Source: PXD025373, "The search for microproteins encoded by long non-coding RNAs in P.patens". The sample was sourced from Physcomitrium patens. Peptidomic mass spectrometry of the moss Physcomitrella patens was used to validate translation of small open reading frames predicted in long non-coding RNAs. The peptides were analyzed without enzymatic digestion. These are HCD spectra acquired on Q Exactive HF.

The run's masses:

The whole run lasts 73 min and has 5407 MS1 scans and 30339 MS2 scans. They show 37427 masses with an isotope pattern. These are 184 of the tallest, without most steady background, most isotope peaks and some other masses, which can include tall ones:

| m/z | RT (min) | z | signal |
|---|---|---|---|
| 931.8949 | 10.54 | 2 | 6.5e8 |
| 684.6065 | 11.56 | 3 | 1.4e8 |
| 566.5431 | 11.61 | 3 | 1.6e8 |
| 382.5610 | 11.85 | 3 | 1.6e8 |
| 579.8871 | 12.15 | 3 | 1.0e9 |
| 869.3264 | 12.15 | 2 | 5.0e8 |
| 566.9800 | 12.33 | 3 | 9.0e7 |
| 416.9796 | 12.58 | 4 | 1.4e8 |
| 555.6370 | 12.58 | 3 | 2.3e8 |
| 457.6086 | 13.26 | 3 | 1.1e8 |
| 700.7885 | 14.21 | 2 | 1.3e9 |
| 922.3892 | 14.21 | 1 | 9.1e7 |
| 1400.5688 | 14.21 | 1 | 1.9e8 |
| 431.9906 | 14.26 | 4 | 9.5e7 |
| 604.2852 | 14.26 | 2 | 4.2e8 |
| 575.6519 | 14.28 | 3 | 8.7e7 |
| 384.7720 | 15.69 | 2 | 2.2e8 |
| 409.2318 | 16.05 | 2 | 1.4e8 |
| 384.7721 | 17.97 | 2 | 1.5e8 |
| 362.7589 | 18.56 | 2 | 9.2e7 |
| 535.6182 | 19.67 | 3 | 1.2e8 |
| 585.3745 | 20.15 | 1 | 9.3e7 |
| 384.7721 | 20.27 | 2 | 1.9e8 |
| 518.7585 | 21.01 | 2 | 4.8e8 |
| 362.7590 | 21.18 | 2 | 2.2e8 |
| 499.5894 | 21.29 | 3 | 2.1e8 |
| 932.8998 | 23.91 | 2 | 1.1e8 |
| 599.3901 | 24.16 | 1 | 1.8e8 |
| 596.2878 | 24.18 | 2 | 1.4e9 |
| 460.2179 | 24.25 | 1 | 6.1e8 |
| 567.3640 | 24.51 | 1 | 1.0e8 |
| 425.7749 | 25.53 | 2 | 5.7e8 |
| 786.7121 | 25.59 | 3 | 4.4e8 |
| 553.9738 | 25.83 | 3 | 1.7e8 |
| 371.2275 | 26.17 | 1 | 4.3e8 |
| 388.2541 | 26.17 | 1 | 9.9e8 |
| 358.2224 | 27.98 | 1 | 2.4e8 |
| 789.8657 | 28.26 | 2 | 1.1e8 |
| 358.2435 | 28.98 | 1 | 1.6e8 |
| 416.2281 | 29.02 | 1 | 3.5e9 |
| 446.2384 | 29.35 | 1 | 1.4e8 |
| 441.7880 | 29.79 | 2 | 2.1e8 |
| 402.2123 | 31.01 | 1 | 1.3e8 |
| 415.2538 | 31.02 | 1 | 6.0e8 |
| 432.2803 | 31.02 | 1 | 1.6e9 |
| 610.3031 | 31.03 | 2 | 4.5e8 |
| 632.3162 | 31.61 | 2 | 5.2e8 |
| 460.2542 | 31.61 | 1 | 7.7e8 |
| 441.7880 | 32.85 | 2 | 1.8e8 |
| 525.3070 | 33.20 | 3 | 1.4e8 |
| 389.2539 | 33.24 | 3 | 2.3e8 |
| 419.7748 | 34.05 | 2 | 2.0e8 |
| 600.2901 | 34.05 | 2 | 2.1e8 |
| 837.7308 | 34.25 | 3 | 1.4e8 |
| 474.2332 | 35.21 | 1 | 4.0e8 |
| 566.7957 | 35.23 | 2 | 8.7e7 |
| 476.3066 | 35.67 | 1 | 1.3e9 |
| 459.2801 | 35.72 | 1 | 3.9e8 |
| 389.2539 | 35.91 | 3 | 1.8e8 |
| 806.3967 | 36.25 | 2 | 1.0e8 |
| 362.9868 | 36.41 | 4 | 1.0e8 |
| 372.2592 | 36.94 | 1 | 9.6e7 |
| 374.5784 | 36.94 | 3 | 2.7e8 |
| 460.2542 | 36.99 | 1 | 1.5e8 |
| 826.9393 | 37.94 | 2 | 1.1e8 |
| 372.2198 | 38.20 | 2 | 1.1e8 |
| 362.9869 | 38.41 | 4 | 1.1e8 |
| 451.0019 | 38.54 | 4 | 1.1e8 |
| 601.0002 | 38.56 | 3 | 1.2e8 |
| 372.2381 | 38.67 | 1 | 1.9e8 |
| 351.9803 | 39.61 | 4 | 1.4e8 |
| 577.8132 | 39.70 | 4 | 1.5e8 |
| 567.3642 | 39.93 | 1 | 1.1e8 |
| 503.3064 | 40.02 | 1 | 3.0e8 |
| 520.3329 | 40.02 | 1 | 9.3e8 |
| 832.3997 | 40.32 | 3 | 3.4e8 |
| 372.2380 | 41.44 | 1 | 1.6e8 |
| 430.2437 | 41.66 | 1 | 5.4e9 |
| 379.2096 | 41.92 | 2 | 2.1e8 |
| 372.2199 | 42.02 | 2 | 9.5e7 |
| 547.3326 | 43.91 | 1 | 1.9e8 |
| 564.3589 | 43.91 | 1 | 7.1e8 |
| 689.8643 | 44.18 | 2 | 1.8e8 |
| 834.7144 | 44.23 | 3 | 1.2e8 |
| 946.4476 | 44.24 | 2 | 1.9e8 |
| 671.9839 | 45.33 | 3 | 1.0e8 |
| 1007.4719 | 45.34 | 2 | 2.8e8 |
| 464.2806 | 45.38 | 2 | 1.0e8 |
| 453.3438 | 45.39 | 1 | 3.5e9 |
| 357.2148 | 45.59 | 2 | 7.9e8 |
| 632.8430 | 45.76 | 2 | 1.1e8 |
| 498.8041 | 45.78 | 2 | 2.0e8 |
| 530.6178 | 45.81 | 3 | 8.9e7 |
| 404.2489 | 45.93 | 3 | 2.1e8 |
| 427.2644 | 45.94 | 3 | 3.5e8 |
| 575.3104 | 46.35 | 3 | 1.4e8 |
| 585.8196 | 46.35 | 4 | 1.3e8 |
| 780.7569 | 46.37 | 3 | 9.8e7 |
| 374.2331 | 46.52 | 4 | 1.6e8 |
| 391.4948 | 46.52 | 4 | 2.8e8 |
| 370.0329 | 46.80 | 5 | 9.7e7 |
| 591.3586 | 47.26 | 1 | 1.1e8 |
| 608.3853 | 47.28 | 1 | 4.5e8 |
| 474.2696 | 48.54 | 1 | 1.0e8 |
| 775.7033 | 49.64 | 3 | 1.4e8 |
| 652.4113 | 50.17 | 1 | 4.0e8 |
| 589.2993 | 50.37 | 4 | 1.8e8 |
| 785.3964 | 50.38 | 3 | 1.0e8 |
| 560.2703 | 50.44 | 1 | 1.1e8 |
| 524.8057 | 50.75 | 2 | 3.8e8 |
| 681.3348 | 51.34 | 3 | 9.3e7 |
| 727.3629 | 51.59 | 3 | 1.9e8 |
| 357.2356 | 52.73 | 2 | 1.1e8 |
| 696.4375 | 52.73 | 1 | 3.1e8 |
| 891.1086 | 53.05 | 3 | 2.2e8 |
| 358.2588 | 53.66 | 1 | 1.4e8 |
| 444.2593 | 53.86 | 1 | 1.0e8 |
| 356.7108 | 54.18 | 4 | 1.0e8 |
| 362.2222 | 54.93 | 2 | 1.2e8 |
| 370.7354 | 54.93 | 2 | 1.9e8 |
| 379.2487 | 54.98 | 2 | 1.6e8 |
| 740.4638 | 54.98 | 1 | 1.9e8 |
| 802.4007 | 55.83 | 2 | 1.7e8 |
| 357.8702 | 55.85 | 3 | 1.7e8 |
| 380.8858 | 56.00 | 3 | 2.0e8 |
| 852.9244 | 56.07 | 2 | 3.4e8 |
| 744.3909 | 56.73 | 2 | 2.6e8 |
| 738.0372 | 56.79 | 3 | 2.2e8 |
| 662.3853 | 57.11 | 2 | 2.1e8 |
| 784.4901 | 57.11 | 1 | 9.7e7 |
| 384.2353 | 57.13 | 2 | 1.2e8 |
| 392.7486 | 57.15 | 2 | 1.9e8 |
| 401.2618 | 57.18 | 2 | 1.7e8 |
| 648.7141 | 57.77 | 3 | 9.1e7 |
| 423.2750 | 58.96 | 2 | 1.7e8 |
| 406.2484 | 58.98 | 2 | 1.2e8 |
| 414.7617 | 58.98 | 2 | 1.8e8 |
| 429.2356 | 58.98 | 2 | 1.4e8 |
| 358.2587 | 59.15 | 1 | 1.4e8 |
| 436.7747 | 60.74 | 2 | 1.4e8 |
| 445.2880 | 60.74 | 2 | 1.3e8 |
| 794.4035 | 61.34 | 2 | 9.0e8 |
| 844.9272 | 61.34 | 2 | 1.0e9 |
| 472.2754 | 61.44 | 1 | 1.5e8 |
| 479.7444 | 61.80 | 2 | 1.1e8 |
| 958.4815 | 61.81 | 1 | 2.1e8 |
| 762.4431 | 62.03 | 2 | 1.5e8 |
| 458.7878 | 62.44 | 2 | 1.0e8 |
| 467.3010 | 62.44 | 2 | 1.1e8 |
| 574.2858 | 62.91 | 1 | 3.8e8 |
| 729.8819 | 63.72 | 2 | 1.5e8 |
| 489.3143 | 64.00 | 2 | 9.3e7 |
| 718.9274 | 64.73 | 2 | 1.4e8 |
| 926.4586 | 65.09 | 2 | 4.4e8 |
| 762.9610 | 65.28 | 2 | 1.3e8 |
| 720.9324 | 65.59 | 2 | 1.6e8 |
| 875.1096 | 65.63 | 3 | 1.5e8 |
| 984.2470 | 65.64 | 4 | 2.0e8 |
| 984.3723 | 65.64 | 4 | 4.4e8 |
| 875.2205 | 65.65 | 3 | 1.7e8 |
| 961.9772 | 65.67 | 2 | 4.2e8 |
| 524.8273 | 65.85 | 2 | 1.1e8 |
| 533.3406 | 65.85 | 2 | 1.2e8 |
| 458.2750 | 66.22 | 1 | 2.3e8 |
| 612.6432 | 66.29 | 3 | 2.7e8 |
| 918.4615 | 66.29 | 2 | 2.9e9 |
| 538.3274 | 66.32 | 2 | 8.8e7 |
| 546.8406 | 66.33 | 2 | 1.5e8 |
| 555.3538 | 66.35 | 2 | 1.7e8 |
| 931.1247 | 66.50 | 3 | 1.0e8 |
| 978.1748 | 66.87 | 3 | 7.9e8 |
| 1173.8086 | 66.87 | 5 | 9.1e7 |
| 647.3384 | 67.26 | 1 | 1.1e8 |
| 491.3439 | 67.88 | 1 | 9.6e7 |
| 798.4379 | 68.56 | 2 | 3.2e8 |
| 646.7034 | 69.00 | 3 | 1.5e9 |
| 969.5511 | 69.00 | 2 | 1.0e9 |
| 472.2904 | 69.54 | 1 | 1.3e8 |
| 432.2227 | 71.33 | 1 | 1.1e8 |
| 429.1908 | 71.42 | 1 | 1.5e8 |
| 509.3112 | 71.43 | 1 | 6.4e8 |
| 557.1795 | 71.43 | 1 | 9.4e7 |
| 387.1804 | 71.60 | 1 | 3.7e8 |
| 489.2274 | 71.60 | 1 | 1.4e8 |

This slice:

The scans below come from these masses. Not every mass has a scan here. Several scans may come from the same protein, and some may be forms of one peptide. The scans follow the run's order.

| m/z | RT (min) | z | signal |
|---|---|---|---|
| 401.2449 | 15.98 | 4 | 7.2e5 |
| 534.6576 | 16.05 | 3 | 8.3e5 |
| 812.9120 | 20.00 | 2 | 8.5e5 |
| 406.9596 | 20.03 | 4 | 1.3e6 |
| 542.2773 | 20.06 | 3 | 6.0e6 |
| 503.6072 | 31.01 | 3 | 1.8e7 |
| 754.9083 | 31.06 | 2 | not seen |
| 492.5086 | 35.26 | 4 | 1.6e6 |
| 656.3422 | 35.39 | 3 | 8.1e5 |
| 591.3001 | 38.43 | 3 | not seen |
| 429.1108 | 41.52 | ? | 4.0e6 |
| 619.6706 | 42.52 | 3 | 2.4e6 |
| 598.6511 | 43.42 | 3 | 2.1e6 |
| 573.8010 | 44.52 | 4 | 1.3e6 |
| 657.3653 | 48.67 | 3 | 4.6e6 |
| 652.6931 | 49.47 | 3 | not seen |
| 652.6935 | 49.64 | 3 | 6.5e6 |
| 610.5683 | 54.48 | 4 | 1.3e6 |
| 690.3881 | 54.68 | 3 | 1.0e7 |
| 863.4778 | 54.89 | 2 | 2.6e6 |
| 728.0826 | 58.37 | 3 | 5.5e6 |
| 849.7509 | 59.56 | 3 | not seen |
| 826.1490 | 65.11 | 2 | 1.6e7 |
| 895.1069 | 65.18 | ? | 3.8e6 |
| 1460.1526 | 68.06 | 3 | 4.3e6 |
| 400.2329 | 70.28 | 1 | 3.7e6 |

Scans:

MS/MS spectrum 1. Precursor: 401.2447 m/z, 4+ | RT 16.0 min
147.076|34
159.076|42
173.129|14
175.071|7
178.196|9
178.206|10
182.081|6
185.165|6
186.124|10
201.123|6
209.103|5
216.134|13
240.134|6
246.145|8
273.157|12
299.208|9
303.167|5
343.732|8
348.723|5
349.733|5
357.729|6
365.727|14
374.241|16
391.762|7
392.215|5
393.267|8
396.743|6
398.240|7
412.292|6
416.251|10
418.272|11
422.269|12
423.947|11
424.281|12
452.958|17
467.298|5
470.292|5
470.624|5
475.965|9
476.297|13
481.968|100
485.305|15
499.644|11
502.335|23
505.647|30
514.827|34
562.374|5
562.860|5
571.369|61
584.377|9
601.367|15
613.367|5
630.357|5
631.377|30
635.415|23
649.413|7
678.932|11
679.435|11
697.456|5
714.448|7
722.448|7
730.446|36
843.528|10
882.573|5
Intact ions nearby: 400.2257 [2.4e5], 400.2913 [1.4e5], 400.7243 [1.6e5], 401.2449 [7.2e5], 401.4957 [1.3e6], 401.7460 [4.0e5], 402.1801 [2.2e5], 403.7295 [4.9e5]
Top hit: SASSKLGKIVEKKVQ [99%]
Annotation:
y1	147.076
b2	159.076
internal SS	175.071
internal GK	186.124
internal SK	216.134
y2	246.145
internal KLG	299.208
internal SSK	303.167
y6++	365.727
y3	374.241
parent-H2O++++	396.743
internal LGKI	412.292
internal SSKL	416.251
y7++	422.269
y11+++	423.947
y11+++ isotope	424.281
y12+++	452.958
y13+++	481.968
y4-NH3	485.305
y4	502.335
y14+++	505.647
y9++	514.827
y10-NH3++	562.860
y10++	571.369
y5-H2O	613.367
y5	631.377
y11++	635.415
y12++	678.932
y12++ isotope	679.435
y13++	722.448
y6	730.446
y7	843.528

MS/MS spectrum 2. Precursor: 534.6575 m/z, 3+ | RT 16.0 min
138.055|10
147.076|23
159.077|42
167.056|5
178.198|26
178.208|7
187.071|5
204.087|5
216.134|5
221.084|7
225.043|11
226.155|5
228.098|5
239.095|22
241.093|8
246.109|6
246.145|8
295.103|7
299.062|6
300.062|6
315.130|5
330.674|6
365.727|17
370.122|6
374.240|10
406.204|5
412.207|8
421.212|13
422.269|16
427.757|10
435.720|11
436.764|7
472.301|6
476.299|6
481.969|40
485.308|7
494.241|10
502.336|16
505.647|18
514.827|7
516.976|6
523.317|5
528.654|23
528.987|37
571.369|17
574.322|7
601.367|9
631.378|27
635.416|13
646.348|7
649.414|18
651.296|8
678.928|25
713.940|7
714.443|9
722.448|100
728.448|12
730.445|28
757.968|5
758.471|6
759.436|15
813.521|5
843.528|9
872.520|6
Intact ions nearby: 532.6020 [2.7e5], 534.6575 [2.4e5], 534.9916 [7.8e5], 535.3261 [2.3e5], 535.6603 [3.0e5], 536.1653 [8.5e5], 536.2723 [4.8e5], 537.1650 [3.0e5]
Same neutral mass as scan 1, in a different charge state and at about the same time. The peaks in common include that scan's y7, y7++, y9++, y10++, y11++, y13++, y13+++ and y14+++.
Top hit: SASSKLGKIVEKKVQ [99%]
Annotation:
y1	147.076
b2	159.077
internal SK	216.134
b3-H2O	228.098
b3	246.109
y2	246.145
b4-H2O	315.130
y6++	365.727
y3	374.240
y7++	422.269
b9-H2O++	427.757
b9++	436.764
y13+++	481.969
y4-NH3	485.308
y4	502.336
y14+++	505.647
y9++	514.827
parent-H2O+++	528.654
parent-NH3+++	528.987
y10++	571.369
b6	574.322
y5	631.378
y11++	635.416
y13-NH3++	713.940
y13-NH3++ isotope	714.443
y13++	722.448
b14++	728.448
y6	730.445
y14++	757.968
y14++ isotope	758.471
b8	759.436
y7	843.528
b9	872.520

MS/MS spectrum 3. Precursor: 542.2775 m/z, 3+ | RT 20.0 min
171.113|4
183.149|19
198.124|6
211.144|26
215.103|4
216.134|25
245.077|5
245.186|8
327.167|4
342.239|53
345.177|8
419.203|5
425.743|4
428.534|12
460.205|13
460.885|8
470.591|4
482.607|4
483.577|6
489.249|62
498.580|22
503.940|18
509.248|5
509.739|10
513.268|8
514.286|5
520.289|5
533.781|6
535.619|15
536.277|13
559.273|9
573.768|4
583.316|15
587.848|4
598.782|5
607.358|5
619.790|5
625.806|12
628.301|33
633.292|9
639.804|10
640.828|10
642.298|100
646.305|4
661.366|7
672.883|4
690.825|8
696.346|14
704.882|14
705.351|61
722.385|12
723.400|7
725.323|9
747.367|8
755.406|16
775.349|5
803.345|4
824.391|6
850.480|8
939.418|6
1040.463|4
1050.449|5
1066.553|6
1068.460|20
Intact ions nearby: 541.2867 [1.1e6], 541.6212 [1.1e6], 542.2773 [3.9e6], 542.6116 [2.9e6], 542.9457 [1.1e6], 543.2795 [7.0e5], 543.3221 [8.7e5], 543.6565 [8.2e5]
Top hit: SKEDVSEKDQHPLL [99%]
Annotation:
internal PL-CO	183.149
b2-H2O	198.124
internal PL	211.144
internal DV	215.103
b2	216.134
internal ED	245.077
y2	245.186
b3-H2O	327.167
y3	342.239
b3	345.177
y7++	425.743
b4	460.205
internal KDQH	509.248
b9++	509.739
y13+++	513.268
y9++	533.781
parent-H2O+++	536.277
b5	559.273
b10++	573.768
y10++	583.316
y5	607.358
b6-H2O	628.301
b11-H2O++	633.292
y11++	640.828
b11++	642.298
b6	646.305
b12++	690.825
y12-H2O++	696.346
y12++	705.351
y6	722.385
b13++	747.367
b7	775.349
y7	850.480
y9	1066.553

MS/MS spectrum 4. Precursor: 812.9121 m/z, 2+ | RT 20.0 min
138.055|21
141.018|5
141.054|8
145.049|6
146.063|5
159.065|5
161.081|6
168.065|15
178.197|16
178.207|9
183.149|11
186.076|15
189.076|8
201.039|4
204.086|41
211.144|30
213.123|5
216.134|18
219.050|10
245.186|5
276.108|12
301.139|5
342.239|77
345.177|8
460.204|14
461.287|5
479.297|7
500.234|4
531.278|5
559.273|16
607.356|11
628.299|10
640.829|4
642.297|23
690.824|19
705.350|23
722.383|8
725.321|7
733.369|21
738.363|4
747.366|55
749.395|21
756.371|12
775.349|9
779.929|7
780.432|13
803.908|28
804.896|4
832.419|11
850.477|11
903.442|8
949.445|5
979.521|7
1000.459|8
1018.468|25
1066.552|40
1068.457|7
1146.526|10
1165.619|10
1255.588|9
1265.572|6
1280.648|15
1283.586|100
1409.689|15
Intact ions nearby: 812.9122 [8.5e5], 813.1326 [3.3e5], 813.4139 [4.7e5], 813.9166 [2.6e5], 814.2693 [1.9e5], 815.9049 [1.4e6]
Same neutral mass as scan 3, at another charge and at about the same time. The peaks in common include that scan's y2, y3, y5, y6, y7, y9, y11++ and y12++.
Top hit: SKEDVSEKDQHPLL [99%]
Annotation:
internal PL-CO	183.149
internal PL	211.144
b2	216.134
y2	245.186
y3	342.239
b3	345.177
b4	460.204
y4-H2O	461.287
y4	479.297
a5	531.278
b5	559.273
y5	607.356
b6-H2O	628.299
y11++	640.829
b11++	642.297
b12++	690.824
y12++	705.350
y6	722.383
b13-H2O++	738.363
b13++	747.366
b7	775.349
parent-H2O++	803.908
y7	850.477
b8	903.442
y8	979.521
b9-H2O	1000.459
b9	1018.468
y9	1066.552
b10	1146.526
y10	1165.619
a11	1255.588
b11-H2O	1265.572
y11	1280.648
b11	1283.586
y12	1409.689

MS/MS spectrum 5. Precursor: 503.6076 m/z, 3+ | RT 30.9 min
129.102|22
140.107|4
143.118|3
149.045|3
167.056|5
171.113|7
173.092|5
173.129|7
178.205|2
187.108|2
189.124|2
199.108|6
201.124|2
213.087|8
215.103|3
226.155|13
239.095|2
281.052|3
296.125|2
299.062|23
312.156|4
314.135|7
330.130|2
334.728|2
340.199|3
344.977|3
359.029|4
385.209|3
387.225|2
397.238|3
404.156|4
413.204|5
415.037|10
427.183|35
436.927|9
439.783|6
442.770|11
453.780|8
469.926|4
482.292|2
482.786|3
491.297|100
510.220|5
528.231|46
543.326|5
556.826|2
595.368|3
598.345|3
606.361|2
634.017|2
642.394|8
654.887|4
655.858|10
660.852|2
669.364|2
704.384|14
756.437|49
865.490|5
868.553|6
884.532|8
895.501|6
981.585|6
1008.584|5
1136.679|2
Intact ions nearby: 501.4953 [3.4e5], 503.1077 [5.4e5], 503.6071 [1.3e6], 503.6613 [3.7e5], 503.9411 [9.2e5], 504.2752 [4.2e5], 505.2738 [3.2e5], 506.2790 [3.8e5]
Top hit: TPDVDPKNVRPTLG [99%]
Annotation:
a2	171.113
internal DV-CO	187.108
y2	189.124
b2	199.108
internal PD	213.087
internal DV	215.103
internal PK	226.155
b3-H2O	296.125
internal PDV	312.156
b3	314.135
internal DVD	330.130
internal PKN	340.199
a4	385.209
y4	387.225
b4	413.204
internal PDVD	427.183
y8++	442.770
y13+++	469.926
y9-H2O++	482.292
y9-NH3++	482.786
y9++	491.297
b5-H2O	510.220
b5	528.231
y5	543.326
internal PKNVR	595.368
y11++	598.345
y6	642.394
y12++	655.858
b12++	660.852
y13++	704.384
y7	756.437
y8	884.532
y9	981.585

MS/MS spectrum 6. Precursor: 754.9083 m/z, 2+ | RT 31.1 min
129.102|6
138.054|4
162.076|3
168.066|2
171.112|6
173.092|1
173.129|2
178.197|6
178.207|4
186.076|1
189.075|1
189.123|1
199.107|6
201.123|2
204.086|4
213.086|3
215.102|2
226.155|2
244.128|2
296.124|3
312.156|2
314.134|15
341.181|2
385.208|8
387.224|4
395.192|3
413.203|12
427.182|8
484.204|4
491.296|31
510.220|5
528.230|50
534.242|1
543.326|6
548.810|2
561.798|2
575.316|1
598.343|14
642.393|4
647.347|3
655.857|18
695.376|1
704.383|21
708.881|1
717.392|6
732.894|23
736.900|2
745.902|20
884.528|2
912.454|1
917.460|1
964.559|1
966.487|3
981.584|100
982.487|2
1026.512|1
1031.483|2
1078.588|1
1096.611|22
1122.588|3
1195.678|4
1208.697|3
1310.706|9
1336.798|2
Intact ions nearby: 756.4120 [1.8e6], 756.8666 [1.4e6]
The same neutral mass as scan 5, at another charge and at about the same time. Recurring here: scan 5's y5, y6, y8, y9, y9++, y11++, y12++ and y13++.
Top hit: TPDVDPKNVRPTLG [99%]
Annotation:
a2	171.112
y2	189.123
b2	199.107
internal PD	213.086
internal DV	215.102
internal PK	226.155
b3-H2O	296.124
internal PDV	312.156
b3	314.134
internal DPK	341.181
a4	385.208
y4	387.224
b4-H2O	395.192
b4	413.203
internal PDVD	427.182
y9++	491.296
b5-H2O	510.220
b5	528.230
y5	543.326
y10++	548.810
b10++	561.798
y11++	598.343
y6	642.393
y12-NH3++	647.347
y12++	655.857
y13-H2O++	695.376
y13++	704.383
b13-NH3++	708.881
b13++	717.392
parent-H2O++	745.902
y8	884.528
y9-NH3	964.559
b9	966.487
y9	981.584
y10	1096.611
b10	1122.588
y11	1195.678
y12	1310.706

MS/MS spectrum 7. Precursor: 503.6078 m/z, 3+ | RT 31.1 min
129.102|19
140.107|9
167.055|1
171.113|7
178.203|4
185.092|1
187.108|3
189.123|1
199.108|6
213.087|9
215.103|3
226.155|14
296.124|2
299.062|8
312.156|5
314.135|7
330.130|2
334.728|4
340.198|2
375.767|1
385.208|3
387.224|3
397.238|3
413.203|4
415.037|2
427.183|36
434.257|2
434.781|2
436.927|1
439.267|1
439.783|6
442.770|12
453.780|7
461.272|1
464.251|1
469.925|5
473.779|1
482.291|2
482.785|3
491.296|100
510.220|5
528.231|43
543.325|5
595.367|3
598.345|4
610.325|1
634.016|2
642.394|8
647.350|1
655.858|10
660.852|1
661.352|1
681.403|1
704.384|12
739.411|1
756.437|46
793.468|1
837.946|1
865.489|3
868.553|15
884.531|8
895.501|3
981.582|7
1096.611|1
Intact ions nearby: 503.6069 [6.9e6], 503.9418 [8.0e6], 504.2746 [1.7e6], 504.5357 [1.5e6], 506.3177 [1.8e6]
Same neutral mass as scan 6, in a different charge state and at about the same time. Shared peaks include scan 6's y6, y8, y9, y9++, y10, y11++, y12++ and y13++.
Top hit: TPDVDPKNVRPTLG [99%]
Annotation:
a2	171.113
internal PD-CO	185.092
internal DV-CO	187.108
y2	189.123
b2	199.108
internal PD	213.087
internal DV	215.103
internal PK	226.155
b3-H2O	296.124
internal PDV	312.156
b3	314.135
internal DVD	330.130
internal PKN	340.198
a4	385.208
y4	387.224
b4	413.203
internal PDVD	427.183
y8-NH3++	434.257
internal PKNV	439.267
y8++	442.770
y13+++	469.925
y9-H2O++	482.291
y9-NH3++	482.785
y9++	491.296
b5-H2O	510.220
b5	528.231
y5	543.325
internal PKNVR	595.367
y11++	598.345
b11++	610.325
y6	642.394
y12-NH3++	647.350
y12++	655.858
b12++	660.852
b12++ isotope	661.352
y13++	704.384
y7-NH3	739.411
y7	756.437
y8	884.531
y9	981.582
y10	1096.611

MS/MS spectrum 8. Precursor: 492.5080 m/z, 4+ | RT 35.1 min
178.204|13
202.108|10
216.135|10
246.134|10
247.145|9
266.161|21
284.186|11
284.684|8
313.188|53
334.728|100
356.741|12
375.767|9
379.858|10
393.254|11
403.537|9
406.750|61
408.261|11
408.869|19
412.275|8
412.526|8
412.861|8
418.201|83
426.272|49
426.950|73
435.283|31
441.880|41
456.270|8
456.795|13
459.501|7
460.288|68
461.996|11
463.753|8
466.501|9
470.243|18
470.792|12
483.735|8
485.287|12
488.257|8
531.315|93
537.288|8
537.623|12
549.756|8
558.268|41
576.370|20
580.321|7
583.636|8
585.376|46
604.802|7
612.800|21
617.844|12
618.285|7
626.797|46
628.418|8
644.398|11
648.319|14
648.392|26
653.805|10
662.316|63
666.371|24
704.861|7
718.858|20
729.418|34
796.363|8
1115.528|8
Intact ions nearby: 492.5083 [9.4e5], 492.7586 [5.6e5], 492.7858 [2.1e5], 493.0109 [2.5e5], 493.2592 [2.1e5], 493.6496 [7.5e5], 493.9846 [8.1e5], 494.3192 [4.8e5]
Top hit: DNKADMARAAAHAIPSKIS [90%]
Annotation:
y5++	266.161
internal PSK	313.188
b12+++	418.201
internal IPSK	426.272
b13+++	441.880
y18++++	463.753
parent-NH3++++	488.257
y5	531.315
y16+++	537.288
y16+++ isotope	537.623
b11-NH3++	549.756
b11++	558.268
b17+++	583.636
b12-NH3++	618.285
b12++	626.797
y6	644.398
b13-NH3++	653.805
b13++	662.316
b14++	718.858
b11	1115.528

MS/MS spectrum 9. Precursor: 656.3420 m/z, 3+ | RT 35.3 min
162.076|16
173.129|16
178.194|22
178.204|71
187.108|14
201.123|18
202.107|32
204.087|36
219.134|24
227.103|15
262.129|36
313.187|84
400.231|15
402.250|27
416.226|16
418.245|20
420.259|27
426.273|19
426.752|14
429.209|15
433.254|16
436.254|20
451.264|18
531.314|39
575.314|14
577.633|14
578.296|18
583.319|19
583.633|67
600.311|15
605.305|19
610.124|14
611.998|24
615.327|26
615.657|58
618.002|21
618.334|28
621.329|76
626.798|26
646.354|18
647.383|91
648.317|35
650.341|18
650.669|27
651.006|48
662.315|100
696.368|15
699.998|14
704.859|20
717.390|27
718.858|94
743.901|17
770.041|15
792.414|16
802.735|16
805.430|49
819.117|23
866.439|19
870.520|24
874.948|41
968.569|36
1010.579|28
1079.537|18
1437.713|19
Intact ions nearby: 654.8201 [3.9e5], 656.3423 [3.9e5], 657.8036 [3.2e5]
Same neutral mass as scan 8, at another charge and at about the same time. Recurring here: scan 8's b12++, b13++, b14++ and y5.
Top hit: DNKADMARAAAHAIPSKIS [90%]
Annotation:
y2-H2O	201.123
y2	219.134
internal PSK	313.187
internal IPSK	426.273
y8++	426.752
b4	429.209
y5	531.314
y18+++	618.002
y18+++ isotope	618.334
b12++	626.798
parent-H2O+++	650.341
parent-NH3+++	650.669
parent-NH3+++ isotope	651.006
b13++	662.315
b14++	718.858
y16++	805.430
b17-NH3++	866.439
b17++	874.948

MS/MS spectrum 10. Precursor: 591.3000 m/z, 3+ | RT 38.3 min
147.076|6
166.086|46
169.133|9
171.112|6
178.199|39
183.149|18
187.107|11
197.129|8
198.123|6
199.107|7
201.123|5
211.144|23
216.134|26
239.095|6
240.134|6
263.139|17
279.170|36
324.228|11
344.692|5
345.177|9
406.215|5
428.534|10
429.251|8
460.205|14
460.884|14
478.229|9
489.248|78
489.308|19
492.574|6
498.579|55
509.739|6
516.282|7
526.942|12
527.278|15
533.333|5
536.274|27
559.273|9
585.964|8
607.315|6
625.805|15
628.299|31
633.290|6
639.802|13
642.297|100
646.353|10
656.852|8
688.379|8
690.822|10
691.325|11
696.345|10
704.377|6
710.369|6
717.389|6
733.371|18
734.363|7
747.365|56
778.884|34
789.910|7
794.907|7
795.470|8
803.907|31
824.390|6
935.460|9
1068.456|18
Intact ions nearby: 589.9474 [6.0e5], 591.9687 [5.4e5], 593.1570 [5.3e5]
Compared with scan 3, the neutral mass is about 147.07 Da heavier. The peaks in common include that scan's b2, b3, b4, b5, b9++, b11++, b12++ and b13++. Moved by the same mass, divided by the ion's charge: scan 3's y3 to 489.308 (y4 here), y9++ to 607.315 (y10++ here), y10++ to 656.852 (y11++ here), y12++ to 778.884 (y13++ here).
Top hit: SKEDVSEKDQHPLLF [99%]
Annotation:
y1	166.086
internal PL-CO	183.149
internal VS	187.107
b2-H2O	198.123
b2-NH3	199.107
internal PL	211.144
b2	216.134
y2	279.170
internal PLL	324.228
b3	345.177
b4	460.205
y4	489.308
b9++	509.739
b5	559.273
y10++	607.315
b6-H2O	628.299
b11-H2O++	633.290
b11++	642.297
y11++	656.852
b12++	690.822
b12++ isotope	691.325
b13++	747.365
y13++	778.884
b14-H2O++	794.907
b14++	803.907

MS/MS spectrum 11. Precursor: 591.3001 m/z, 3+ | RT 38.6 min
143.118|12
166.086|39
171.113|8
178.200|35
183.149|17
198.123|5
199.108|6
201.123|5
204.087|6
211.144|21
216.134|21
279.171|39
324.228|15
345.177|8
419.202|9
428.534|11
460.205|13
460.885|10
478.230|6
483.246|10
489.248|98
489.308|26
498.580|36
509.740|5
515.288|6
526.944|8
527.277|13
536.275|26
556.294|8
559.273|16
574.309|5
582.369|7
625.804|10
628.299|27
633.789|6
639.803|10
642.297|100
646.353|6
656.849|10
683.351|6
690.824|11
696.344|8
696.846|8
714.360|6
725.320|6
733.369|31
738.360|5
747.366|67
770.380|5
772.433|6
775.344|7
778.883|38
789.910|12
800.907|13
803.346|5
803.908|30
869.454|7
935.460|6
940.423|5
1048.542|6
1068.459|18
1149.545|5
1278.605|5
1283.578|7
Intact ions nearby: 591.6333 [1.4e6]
Same precursor as scan 10 and at about the same time. Shared peaks include that scan's b12++, b13++, b14++, y1, y2, y4, y11++ and y13++.
Top hit: SKEDVSEKDQHPLLF [99%]
Annotation:
y1	166.086
internal PL-CO	183.149
b2-H2O	198.123
b2-NH3	199.108
internal PL	211.144
b2	216.134
y2	279.171
internal PLL	324.228
b3	345.177
b4	460.205
y4	489.308
b9++	509.740
b5	559.273
b6-H2O	628.299
b11-NH3++	633.789
b11++	642.297
y11++	656.849
b12++	690.824
y12++	714.360
b13-H2O++	738.360
b13++	747.366
b7	775.344
y13++	778.883
b14++	803.908
y7	869.454
b11	1283.578

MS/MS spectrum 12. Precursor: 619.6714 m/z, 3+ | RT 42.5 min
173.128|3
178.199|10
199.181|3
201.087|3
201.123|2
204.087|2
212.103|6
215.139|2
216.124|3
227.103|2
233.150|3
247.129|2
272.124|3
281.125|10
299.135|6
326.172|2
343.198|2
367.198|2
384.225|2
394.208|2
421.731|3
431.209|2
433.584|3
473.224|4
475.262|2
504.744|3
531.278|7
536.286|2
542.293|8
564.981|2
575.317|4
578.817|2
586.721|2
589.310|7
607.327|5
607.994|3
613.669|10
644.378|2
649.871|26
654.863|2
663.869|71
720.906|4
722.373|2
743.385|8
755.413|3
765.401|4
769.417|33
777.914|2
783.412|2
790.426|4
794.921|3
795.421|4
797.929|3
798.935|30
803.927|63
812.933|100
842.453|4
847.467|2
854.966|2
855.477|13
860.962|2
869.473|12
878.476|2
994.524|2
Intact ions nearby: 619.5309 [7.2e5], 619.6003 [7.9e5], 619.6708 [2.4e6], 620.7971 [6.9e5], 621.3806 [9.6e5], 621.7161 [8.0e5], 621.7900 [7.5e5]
Top hit: RPFSTPGVTGRGIPNSIT [99%]
Annotation:
internal VT-CO	173.128
internal VT	201.123
internal PN	212.103
y2-H2O	215.139
y2	233.150
internal PNS-H2O	281.125
internal PNS	299.135
b8++	421.731
y5	531.278
b11++	578.817
b5	589.310
b12++	607.327
parent-H2O+++	613.669
b13-H2O++	654.863
b13++	663.869
b7	743.385
b15++	769.417
b16-H2O++	803.927
b16++	812.933
b8	842.453
b17-NH3++	860.962
b17++	869.473

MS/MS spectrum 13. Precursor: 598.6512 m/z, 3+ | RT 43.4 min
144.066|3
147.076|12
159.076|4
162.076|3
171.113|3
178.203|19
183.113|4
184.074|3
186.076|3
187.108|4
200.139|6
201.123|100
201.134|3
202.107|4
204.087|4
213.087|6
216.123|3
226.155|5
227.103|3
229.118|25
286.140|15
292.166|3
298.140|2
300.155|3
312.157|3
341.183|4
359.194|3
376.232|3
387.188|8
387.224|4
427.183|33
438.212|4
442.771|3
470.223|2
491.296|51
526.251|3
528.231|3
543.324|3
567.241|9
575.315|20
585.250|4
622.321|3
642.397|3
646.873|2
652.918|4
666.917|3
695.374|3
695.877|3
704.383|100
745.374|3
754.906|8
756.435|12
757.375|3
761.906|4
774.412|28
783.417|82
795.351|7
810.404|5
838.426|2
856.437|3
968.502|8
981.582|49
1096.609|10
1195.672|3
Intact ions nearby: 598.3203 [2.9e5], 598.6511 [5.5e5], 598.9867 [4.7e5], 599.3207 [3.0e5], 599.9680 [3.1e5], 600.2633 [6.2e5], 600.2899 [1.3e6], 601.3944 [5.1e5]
Compared with scan 6, this peptide measures about 285.13 Da heavier. Recurring here: scan 6's y4, y5, y6, y9, y9++, y10, y11 and y13++.
Top hit: DLGTPDVDPKNVRPTLG [99%]
Annotation:
internal GT	159.076
y2-H2O	171.113
a2	201.123
internal PD	213.087
internal PK	226.155
b2	229.118
b3	286.140
internal PDV	312.157
internal DPK	341.183
a4	359.194
b4	387.188
y4	387.224
internal PDVD	427.183
y8++	442.771
y9++	491.296
y5	543.324
y6	642.397
y13-H2O++	695.374
y13-NH3++	695.877
y13++	704.383
y14++	754.906
y7	756.435
y15-H2O++	774.412
y15++	783.417
b8-H2O	795.351
y9	981.582
y10	1096.609
y11	1195.672

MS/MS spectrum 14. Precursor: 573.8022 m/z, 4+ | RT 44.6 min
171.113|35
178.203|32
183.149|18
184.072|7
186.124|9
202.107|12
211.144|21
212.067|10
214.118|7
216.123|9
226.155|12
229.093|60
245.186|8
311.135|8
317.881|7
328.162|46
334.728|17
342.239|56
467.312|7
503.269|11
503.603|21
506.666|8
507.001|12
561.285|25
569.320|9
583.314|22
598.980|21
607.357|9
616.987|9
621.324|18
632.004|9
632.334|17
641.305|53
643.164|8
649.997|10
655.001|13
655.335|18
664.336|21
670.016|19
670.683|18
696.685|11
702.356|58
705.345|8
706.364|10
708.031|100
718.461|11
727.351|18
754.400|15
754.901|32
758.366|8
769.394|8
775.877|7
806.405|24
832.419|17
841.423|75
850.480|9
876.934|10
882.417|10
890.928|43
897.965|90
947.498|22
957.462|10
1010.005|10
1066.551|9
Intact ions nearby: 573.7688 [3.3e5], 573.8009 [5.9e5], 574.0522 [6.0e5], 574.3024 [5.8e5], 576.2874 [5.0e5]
Compared with scan 3, the neutral mass is about 667.37 Da heavier. Recurring here: scan 3's y2, y3, y5, y7, y9, y10++ and y12++.
Top hit: GINNVLGSKEDVSEKDQHPLL [99%]
Annotation:
b2	171.113
internal PL-CO	183.149
internal NV-CO	186.124
internal PL	211.144
internal NV	214.118
internal NN	229.093
y2	245.186
internal NNV	328.162
y3	342.239
y15+++	561.285
y10++	583.314
y16+++	598.980
y5	607.357
y17+++	632.004
y17+++ isotope	632.334
y18+++	670.016
y12++	705.345
y19+++	708.031
y13++	769.394
y15-H2O++	832.419
y15++	841.423
y7	850.480
y16++	897.965
y17++	947.498
y9	1066.551

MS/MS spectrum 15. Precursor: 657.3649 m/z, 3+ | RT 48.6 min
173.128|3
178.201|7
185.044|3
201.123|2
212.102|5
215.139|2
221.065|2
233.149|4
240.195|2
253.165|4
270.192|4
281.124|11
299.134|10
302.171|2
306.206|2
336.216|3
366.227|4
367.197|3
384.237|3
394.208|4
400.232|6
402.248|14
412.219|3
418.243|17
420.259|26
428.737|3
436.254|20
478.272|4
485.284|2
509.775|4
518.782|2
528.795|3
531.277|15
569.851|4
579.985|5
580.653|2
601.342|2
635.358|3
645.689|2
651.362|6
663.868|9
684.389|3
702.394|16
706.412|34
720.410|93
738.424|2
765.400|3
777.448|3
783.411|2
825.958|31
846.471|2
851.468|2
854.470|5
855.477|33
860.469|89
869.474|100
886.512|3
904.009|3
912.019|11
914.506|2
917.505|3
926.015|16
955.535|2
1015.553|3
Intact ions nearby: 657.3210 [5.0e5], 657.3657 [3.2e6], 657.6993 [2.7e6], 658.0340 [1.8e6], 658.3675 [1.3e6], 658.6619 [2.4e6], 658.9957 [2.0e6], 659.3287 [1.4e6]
Relative to scan 12, this peptide measures about 113.08 Da heavier. Shared peaks include that scan's y2 and y5. Shifted by that mass, divided by the ion's charge: that scan's b5 to 702.394 (b6 here), b8 to 955.535 (b9 here), b8++ to 478.272 (b9++ here), b11++ to 635.358 (b12++ here), b12++ to 663.868 (b13++ here).
Top hit: LRPFSTPGVTGRGIPNSIT [99%]
Annotation:
internal VT-CO	173.128
internal VT	201.123
internal PN	212.102
y2-H2O	215.139
y2	233.149
b2-NH3	253.165
b2	270.192
internal PNS-H2O	281.124
internal PNS	299.134
y3-H2O	302.171
internal GRGI	384.237
internal IPNS	412.219
b8++	428.737
b9++	478.272
b10++	528.795
y5	531.277
b5	601.342
b12++	635.358
parent-H2O+++	651.362
b13++	663.868
b6-H2O	684.389
b6	702.394
b14++	720.410
b16++	825.958
b17-H2O++	860.469
b17++	869.474
y9	914.506
b18-NH3++	917.505
b18++	926.015
b9	955.535
y10	1015.553

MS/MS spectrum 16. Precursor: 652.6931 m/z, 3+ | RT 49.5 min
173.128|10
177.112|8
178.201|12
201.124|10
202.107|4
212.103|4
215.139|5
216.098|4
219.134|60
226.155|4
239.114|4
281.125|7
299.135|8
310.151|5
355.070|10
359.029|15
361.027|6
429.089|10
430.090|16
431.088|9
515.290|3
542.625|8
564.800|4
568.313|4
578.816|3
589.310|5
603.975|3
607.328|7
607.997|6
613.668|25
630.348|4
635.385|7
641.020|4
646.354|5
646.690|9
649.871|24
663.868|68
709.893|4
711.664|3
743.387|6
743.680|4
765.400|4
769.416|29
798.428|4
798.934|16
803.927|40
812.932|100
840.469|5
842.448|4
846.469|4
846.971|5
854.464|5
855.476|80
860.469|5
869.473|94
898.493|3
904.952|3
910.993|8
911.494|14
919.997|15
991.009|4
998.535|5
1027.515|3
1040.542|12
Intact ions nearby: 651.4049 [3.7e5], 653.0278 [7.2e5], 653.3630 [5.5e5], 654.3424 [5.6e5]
Against scan 12, this peptide measures about 99.07 Da heavier. Recurring here: scan 12's b7, b8, b11++, b12++, b13++, b15++, b16++ and b17++. Moved by the same mass: scan 12's y5 to 630.348 (y6 here).
Top hit: RPFSTPGVTGRGIPNSITV [99%]
Annotation:
y2-H2O	201.124
internal PN	212.103
internal IT	215.139
y2	219.134
internal PNS-H2O	281.125
internal PNS	299.135
y17+++	568.313
b11++	578.816
b5	589.310
b12++	607.328
y6	630.348
parent-H2O+++	646.690
b13++	663.868
b7	743.387
b15++	769.416
b16-H2O++	803.927
b16++	812.932
b8	842.448
b17-H2O++	860.469
b17++	869.473
b18-H2O++	910.993
b18-H2O++ isotope	911.494
b18++	919.997

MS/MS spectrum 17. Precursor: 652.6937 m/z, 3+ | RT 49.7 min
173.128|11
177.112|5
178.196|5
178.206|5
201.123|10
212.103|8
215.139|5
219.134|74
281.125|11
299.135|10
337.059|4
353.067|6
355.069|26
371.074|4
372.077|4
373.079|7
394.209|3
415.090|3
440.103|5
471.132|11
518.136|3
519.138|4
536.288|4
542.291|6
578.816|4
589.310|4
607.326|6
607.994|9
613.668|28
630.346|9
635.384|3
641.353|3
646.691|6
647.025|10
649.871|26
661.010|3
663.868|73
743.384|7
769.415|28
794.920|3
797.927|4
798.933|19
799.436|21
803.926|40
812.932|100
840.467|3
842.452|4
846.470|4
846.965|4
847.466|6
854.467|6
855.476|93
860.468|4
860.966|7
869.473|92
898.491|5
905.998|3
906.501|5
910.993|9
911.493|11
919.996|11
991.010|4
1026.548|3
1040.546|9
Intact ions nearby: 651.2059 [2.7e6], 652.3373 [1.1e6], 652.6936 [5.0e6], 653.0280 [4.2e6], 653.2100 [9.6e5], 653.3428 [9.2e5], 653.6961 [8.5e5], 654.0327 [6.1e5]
Same precursor as scan 16 and at about the same time. Recurring here: that scan's b12++, b13++, b15++, b16++, b17++, b18++, y2 and y6.
Top hit: RPFSTPGVTGRGIPNSITV [99%]
Annotation:
y2-H2O	201.123
internal PN	212.103
internal IT	215.139
y2	219.134
internal PNS-H2O	281.125
internal PNS	299.135
b11++	578.816
b5	589.310
b12++	607.326
y6	630.346
parent-H2O+++	646.691
parent-H2O+++ isotope	647.025
b13++	663.868
b7	743.384
b15++	769.415
b16-H2O++	803.926
b16++	812.932
b8	842.452
b17-H2O++	860.468
b17-NH3++	860.966
b17++	869.473
b18-H2O++	910.993
b18-NH3++	911.493
b18++	919.996

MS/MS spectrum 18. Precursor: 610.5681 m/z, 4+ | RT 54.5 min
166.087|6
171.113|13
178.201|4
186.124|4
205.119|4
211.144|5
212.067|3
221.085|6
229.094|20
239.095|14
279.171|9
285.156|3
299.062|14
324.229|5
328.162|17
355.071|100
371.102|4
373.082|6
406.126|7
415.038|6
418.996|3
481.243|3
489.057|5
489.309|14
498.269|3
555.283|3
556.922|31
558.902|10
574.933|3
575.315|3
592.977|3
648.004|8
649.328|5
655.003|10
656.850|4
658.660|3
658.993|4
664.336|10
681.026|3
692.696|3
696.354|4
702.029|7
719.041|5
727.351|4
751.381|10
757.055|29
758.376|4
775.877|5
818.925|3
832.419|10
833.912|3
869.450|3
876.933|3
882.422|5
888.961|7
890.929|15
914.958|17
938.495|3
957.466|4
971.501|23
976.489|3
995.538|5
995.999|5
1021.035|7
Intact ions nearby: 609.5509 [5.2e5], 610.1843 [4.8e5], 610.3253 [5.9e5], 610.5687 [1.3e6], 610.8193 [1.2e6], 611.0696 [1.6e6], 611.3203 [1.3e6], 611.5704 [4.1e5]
Against scan 14, the neutral mass is about 147.06 Da heavier. The peaks in common include that scan's b2. Shifted by that mass, divided by the ion's charge: scan 14's y3 to 489.309 (y4 here), y10++ to 656.850 (y11++ here), y15++ to 914.958 (y16++ here), y16++ to 971.501 (y17++ here), y16+++ to 648.004 (y17+++ here).
Top hit: GINNVLGSKEDVSEKDQHPLLF [90%]
Annotation:
y1	166.087
b2	171.113
y2	279.171
b3	285.156
internal PLL	324.229
internal NNV	328.162
b5-NH3	481.243
y4	489.309
b5	498.269
b11-H2O++	555.283
y17+++	648.004
y11++	656.850
y18+++	681.026
y19+++	719.041
y20+++	757.055
y7	869.450
y16++	914.958
y17++	971.501
y18++	1021.035

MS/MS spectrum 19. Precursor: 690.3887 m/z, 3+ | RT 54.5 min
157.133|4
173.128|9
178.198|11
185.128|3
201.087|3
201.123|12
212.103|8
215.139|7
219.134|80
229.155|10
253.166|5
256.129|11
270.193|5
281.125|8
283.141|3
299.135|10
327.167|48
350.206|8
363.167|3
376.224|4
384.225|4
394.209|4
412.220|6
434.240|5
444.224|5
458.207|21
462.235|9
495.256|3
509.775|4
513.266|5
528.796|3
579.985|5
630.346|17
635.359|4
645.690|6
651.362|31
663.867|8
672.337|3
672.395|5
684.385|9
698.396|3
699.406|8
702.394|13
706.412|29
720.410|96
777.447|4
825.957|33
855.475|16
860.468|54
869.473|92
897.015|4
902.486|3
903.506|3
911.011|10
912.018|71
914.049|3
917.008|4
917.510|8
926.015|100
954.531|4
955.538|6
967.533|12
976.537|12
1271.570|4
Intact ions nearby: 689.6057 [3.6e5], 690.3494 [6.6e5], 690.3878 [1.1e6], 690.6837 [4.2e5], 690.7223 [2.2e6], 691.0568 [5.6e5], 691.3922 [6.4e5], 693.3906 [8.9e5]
Relative to scan 15, this peptide measures about 99.07 Da heavier. Shared peaks include that scan's b9, b10++, b12++, b13++, b14++, b16++, b17++ and b18++. Shifted by that mass: that scan's y5 to 630.346 (y6 here).
Top hit: LRPFSTPGVTGRGIPNSITV [99%]
Annotation:
y2-H2O	201.123
internal PN	212.103
internal IT	215.139
y2	219.134
b2-NH3	253.166
internal TPG	256.129
b2	270.193
internal PNS-H2O	281.125
internal PNS	299.135
internal IPNS	412.220
internal PNSIT	513.266
b10++	528.796
y6	630.346
b12++	635.359
b13++	663.867
y14++	684.385
b6	702.394
b14++	720.410
b16++	825.957
b17-H2O++	860.468
b17++	869.473
b18-H2O++	917.008
b18-NH3++	917.510
b18++	926.015
b9	955.538
b19-H2O++	967.533
b19++	976.537

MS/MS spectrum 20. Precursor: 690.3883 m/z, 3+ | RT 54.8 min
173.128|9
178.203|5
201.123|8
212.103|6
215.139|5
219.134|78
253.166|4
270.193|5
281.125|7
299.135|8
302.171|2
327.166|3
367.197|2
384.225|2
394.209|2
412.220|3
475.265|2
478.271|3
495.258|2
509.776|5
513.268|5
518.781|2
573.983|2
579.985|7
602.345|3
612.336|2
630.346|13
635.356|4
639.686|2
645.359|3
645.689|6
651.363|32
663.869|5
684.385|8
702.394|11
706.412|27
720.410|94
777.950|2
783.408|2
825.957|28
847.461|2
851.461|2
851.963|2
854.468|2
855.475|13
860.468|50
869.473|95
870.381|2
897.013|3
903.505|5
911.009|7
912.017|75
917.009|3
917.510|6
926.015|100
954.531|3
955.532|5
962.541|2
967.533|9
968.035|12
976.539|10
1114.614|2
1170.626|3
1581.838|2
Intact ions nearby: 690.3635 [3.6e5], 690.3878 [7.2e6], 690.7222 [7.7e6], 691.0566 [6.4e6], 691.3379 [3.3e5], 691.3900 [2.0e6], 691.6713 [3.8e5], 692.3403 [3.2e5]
The same precursor as scan 19 and at about the same time. The peaks in common include that scan's b14++, b16++, b17++, b18++, b19++, y2, y6 and y14++.
Top hit: LRPFSTPGVTGRGIPNSITV [99%]
Annotation:
y2-H2O	201.123
internal PN	212.103
internal IT	215.139
y2	219.134
b2-NH3	253.166
b2	270.193
internal PNS-H2O	281.125
internal PNS	299.135
internal SIT	302.171
internal IPNS	412.220
b9++	478.271
internal PNSIT	513.268
y6-H2O	612.336
y6	630.346
b12++	635.356
b13++	663.869
y14++	684.385
b6	702.394
b14++	720.410
b16++	825.957
y17++	851.963
b17-H2O++	860.468
b17++	869.473
b18-H2O++	917.009
b18-NH3++	917.510
b18++	926.015
b9	955.532
b19-H2O++	967.533
b19-H2O++ isotope	968.035
b19++	976.539
y11	1114.614

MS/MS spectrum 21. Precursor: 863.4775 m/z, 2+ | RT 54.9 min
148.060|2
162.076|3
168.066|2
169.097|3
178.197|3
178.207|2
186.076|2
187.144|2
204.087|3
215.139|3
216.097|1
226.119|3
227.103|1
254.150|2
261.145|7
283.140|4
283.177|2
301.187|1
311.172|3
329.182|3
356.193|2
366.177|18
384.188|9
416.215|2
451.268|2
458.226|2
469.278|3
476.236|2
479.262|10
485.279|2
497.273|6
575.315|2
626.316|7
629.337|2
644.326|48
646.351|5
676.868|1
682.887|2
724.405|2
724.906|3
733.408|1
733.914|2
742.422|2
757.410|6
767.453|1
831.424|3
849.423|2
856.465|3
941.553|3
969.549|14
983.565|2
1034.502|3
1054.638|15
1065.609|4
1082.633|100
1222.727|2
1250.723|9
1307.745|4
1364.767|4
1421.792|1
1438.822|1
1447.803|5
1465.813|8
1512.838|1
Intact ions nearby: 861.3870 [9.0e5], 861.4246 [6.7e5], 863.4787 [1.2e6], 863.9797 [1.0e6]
Top hit: VNSTARLNLLPAGGTIE [99%]
Annotation:
y1	148.060
internal PA	169.097
internal TI-CO	187.144
internal TI	215.139
internal GGT	216.097
internal PAG	226.119
y2	261.145
b3-H2O	283.140
internal GGTI	329.182
b4-H2O	384.188
y5-H2O	458.226
y5	476.236
b9++	485.279
internal PAGGTI	497.273
y7-H2O	626.316
b6	629.337
y7	644.326
b14++	682.887
b7-H2O	724.405
b15++	733.408
b15++ isotope	733.914
b7	742.422
y8	757.410
b8	856.465
a9	941.553
b9	969.549
a10	1054.638
b10-NH3	1065.609
b10	1082.633
a12	1222.727
b12	1250.723
b13	1307.745
b14	1364.767
b15-H2O	1447.803
b15	1465.813
y15	1512.838

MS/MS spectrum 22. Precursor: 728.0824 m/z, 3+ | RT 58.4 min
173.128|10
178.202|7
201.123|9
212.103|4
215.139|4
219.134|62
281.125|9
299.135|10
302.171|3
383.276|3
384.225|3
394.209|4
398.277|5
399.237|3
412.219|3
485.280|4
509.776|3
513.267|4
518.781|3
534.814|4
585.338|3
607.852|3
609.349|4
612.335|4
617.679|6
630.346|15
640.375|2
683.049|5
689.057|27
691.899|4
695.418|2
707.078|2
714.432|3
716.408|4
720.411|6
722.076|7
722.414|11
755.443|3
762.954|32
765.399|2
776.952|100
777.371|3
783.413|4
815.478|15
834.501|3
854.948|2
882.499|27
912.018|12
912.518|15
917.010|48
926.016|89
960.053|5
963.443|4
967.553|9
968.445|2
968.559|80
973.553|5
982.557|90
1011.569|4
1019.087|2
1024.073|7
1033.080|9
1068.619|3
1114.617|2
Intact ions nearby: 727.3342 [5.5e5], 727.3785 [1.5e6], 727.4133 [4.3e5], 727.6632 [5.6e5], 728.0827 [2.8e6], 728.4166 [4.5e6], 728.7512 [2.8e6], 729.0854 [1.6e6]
Compared with scan 19, the neutral mass is about 113.08 Da heavier. The peaks in common include scan 19's y2 and y6. Shifted by that mass, divided by the ion's charge: scan 19's b2 to 383.276 (b3 here), b6 to 815.478 (b7 here), b9 to 1068.619 (b10 here), b10++ to 585.338 (b11++ here), b12++ to 691.899 (b13++ here).
Top hit: LLRPFSTPGVTGRGIPNSITV [99%]
Annotation:
y2-H2O	201.123
internal PN	212.103
internal IT	215.139
y2	219.134
internal PNS-H2O	281.125
internal PNS	299.135
internal SIT	302.171
b3	383.276
b7-H2O++	399.237
internal IPNS	412.219
b9++	485.280
internal PNSIT	513.267
b10++	534.814
b11++	585.338
y6-H2O	612.335
y6	630.346
b13++	691.899
b6	714.432
b14++	720.411
parent-H2O+++	722.076
parent-NH3+++	722.414
b15++	776.952
b7	815.478
b17++	882.499
b18-H2O++	917.010
b18++	926.016
b19-H2O++	973.553
b19++	982.557
b20-H2O++	1024.073
b20++	1033.080
b10	1068.619
y11	1114.617

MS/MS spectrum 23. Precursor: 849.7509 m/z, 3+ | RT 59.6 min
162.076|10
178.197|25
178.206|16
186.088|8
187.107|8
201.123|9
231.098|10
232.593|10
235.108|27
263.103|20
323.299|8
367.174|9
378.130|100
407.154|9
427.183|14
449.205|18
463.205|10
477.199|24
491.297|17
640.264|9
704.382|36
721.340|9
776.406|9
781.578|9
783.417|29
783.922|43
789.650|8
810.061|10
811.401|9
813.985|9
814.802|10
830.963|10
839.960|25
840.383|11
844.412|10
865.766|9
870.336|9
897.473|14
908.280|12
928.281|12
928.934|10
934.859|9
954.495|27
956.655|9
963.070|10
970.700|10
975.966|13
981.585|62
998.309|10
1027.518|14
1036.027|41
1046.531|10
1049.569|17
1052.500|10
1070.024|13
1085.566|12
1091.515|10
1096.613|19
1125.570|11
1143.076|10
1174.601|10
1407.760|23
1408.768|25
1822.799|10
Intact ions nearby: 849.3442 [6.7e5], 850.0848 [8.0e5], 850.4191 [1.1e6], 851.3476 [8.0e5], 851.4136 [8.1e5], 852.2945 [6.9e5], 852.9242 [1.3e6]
Against scan 13, this peptide measures about 753.30 Da heavier. The peaks in common include that scan's y9, y9++, y10, y13++ and y15++.
Top hit: DFDVYNDLGTPDVDPKNVRPTLG [90%]
Annotation:
a2	235.108
b2	263.103
b3	378.130
internal PDVD	427.183
a4	449.205
b4	477.199
y9++	491.297
b5	640.264
y13++	704.382
y15++	783.417
y15++ isotope	783.922
y16-H2O++	830.963
y16++	839.960
y17++	897.473
y18++	954.495
y9	981.585
y19-NH3++	1027.518
y19++	1036.027
y20++	1085.566
y10	1096.613
y21++	1143.076
y13	1407.760
y13 isotope	1408.768

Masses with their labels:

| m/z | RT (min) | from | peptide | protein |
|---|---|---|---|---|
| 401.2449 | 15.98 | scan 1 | SASSKLGKIVEKKVQ | Lipoxygenase (A9U1H4) |
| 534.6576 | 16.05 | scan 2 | SASSKLGKIVEKKVQ | Lipoxygenase (A9U1H4) |
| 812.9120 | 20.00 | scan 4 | SKEDVSEKDQHPLL | Lipoxygenase (A9U1H4) |
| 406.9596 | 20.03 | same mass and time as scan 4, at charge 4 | SKEDVSEKDQHPLL | Lipoxygenase (A9U1H4) |
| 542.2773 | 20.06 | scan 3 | SKEDVSEKDQHPLL | Lipoxygenase (A9U1H4) |
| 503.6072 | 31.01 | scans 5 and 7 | TPDVDPKNVRPTLG | Lipoxygenase (A9U1H4) |
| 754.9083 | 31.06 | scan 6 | TPDVDPKNVRPTLG | Lipoxygenase (A9U1H4) |
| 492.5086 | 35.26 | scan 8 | DNKADMARAAAHAIPSKIS | Lipoxygenase (A9U1H4) |
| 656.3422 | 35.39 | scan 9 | DNKADMARAAAHAIPSKIS | Lipoxygenase (A9U1H4) |
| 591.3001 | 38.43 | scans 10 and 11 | SKEDVSEKDQHPLLF | Lipoxygenase (A9U1H4) |
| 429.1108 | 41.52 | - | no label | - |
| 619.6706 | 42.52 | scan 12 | RPFSTPGVTGRGIPNSIT | Lipoxygenase (A9U1H4) |
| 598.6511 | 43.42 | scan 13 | DLGTPDVDPKNVRPTLG | Lipoxygenase (A9U1H4) |
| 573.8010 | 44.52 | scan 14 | GINNVLGSKEDVSEKDQHPLL | Lipoxygenase (A9U1H4) |
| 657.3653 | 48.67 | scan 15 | LRPFSTPGVTGRGIPNSIT | Lipoxygenase (A9U1H4) |
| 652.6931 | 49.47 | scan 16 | RPFSTPGVTGRGIPNSITV | Lipoxygenase (A9U1H4) |
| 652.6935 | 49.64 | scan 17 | RPFSTPGVTGRGIPNSITV | Lipoxygenase (A9U1H4) |
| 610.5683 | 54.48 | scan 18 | GINNVLGSKEDVSEKDQHPLLF | Lipoxygenase (A9U1H4) |
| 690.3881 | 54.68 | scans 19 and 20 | LRPFSTPGVTGRGIPNSITV | Lipoxygenase (A9U1H4) |
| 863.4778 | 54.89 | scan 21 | VNSTARLNLLPAGGTIE | Lipoxygenase (A9U1H4) |
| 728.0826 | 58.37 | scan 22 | LLRPFSTPGVTGRGIPNSITV | Lipoxygenase (A9U1H4) |
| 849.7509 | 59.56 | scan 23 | DFDVYNDLGTPDVDPKNVRPTLG | Lipoxygenase (A9U1H4) |
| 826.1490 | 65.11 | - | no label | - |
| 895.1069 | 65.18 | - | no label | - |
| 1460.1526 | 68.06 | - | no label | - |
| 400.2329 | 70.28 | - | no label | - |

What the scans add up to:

- Scans 1, 2, 3, 4, 5, 6, 7, 8, 9, 10, 11, 12, 13, 14, 15, 16, 17, 18, 19, 20, 21, 22 and 23: 15 peptides of Lipoxygenase (LOC112292633, A9U1H4). These scans cover residues 51-65, 255-277, 323-341, 369-390, 622-638 and 902-922 of its 922 residues.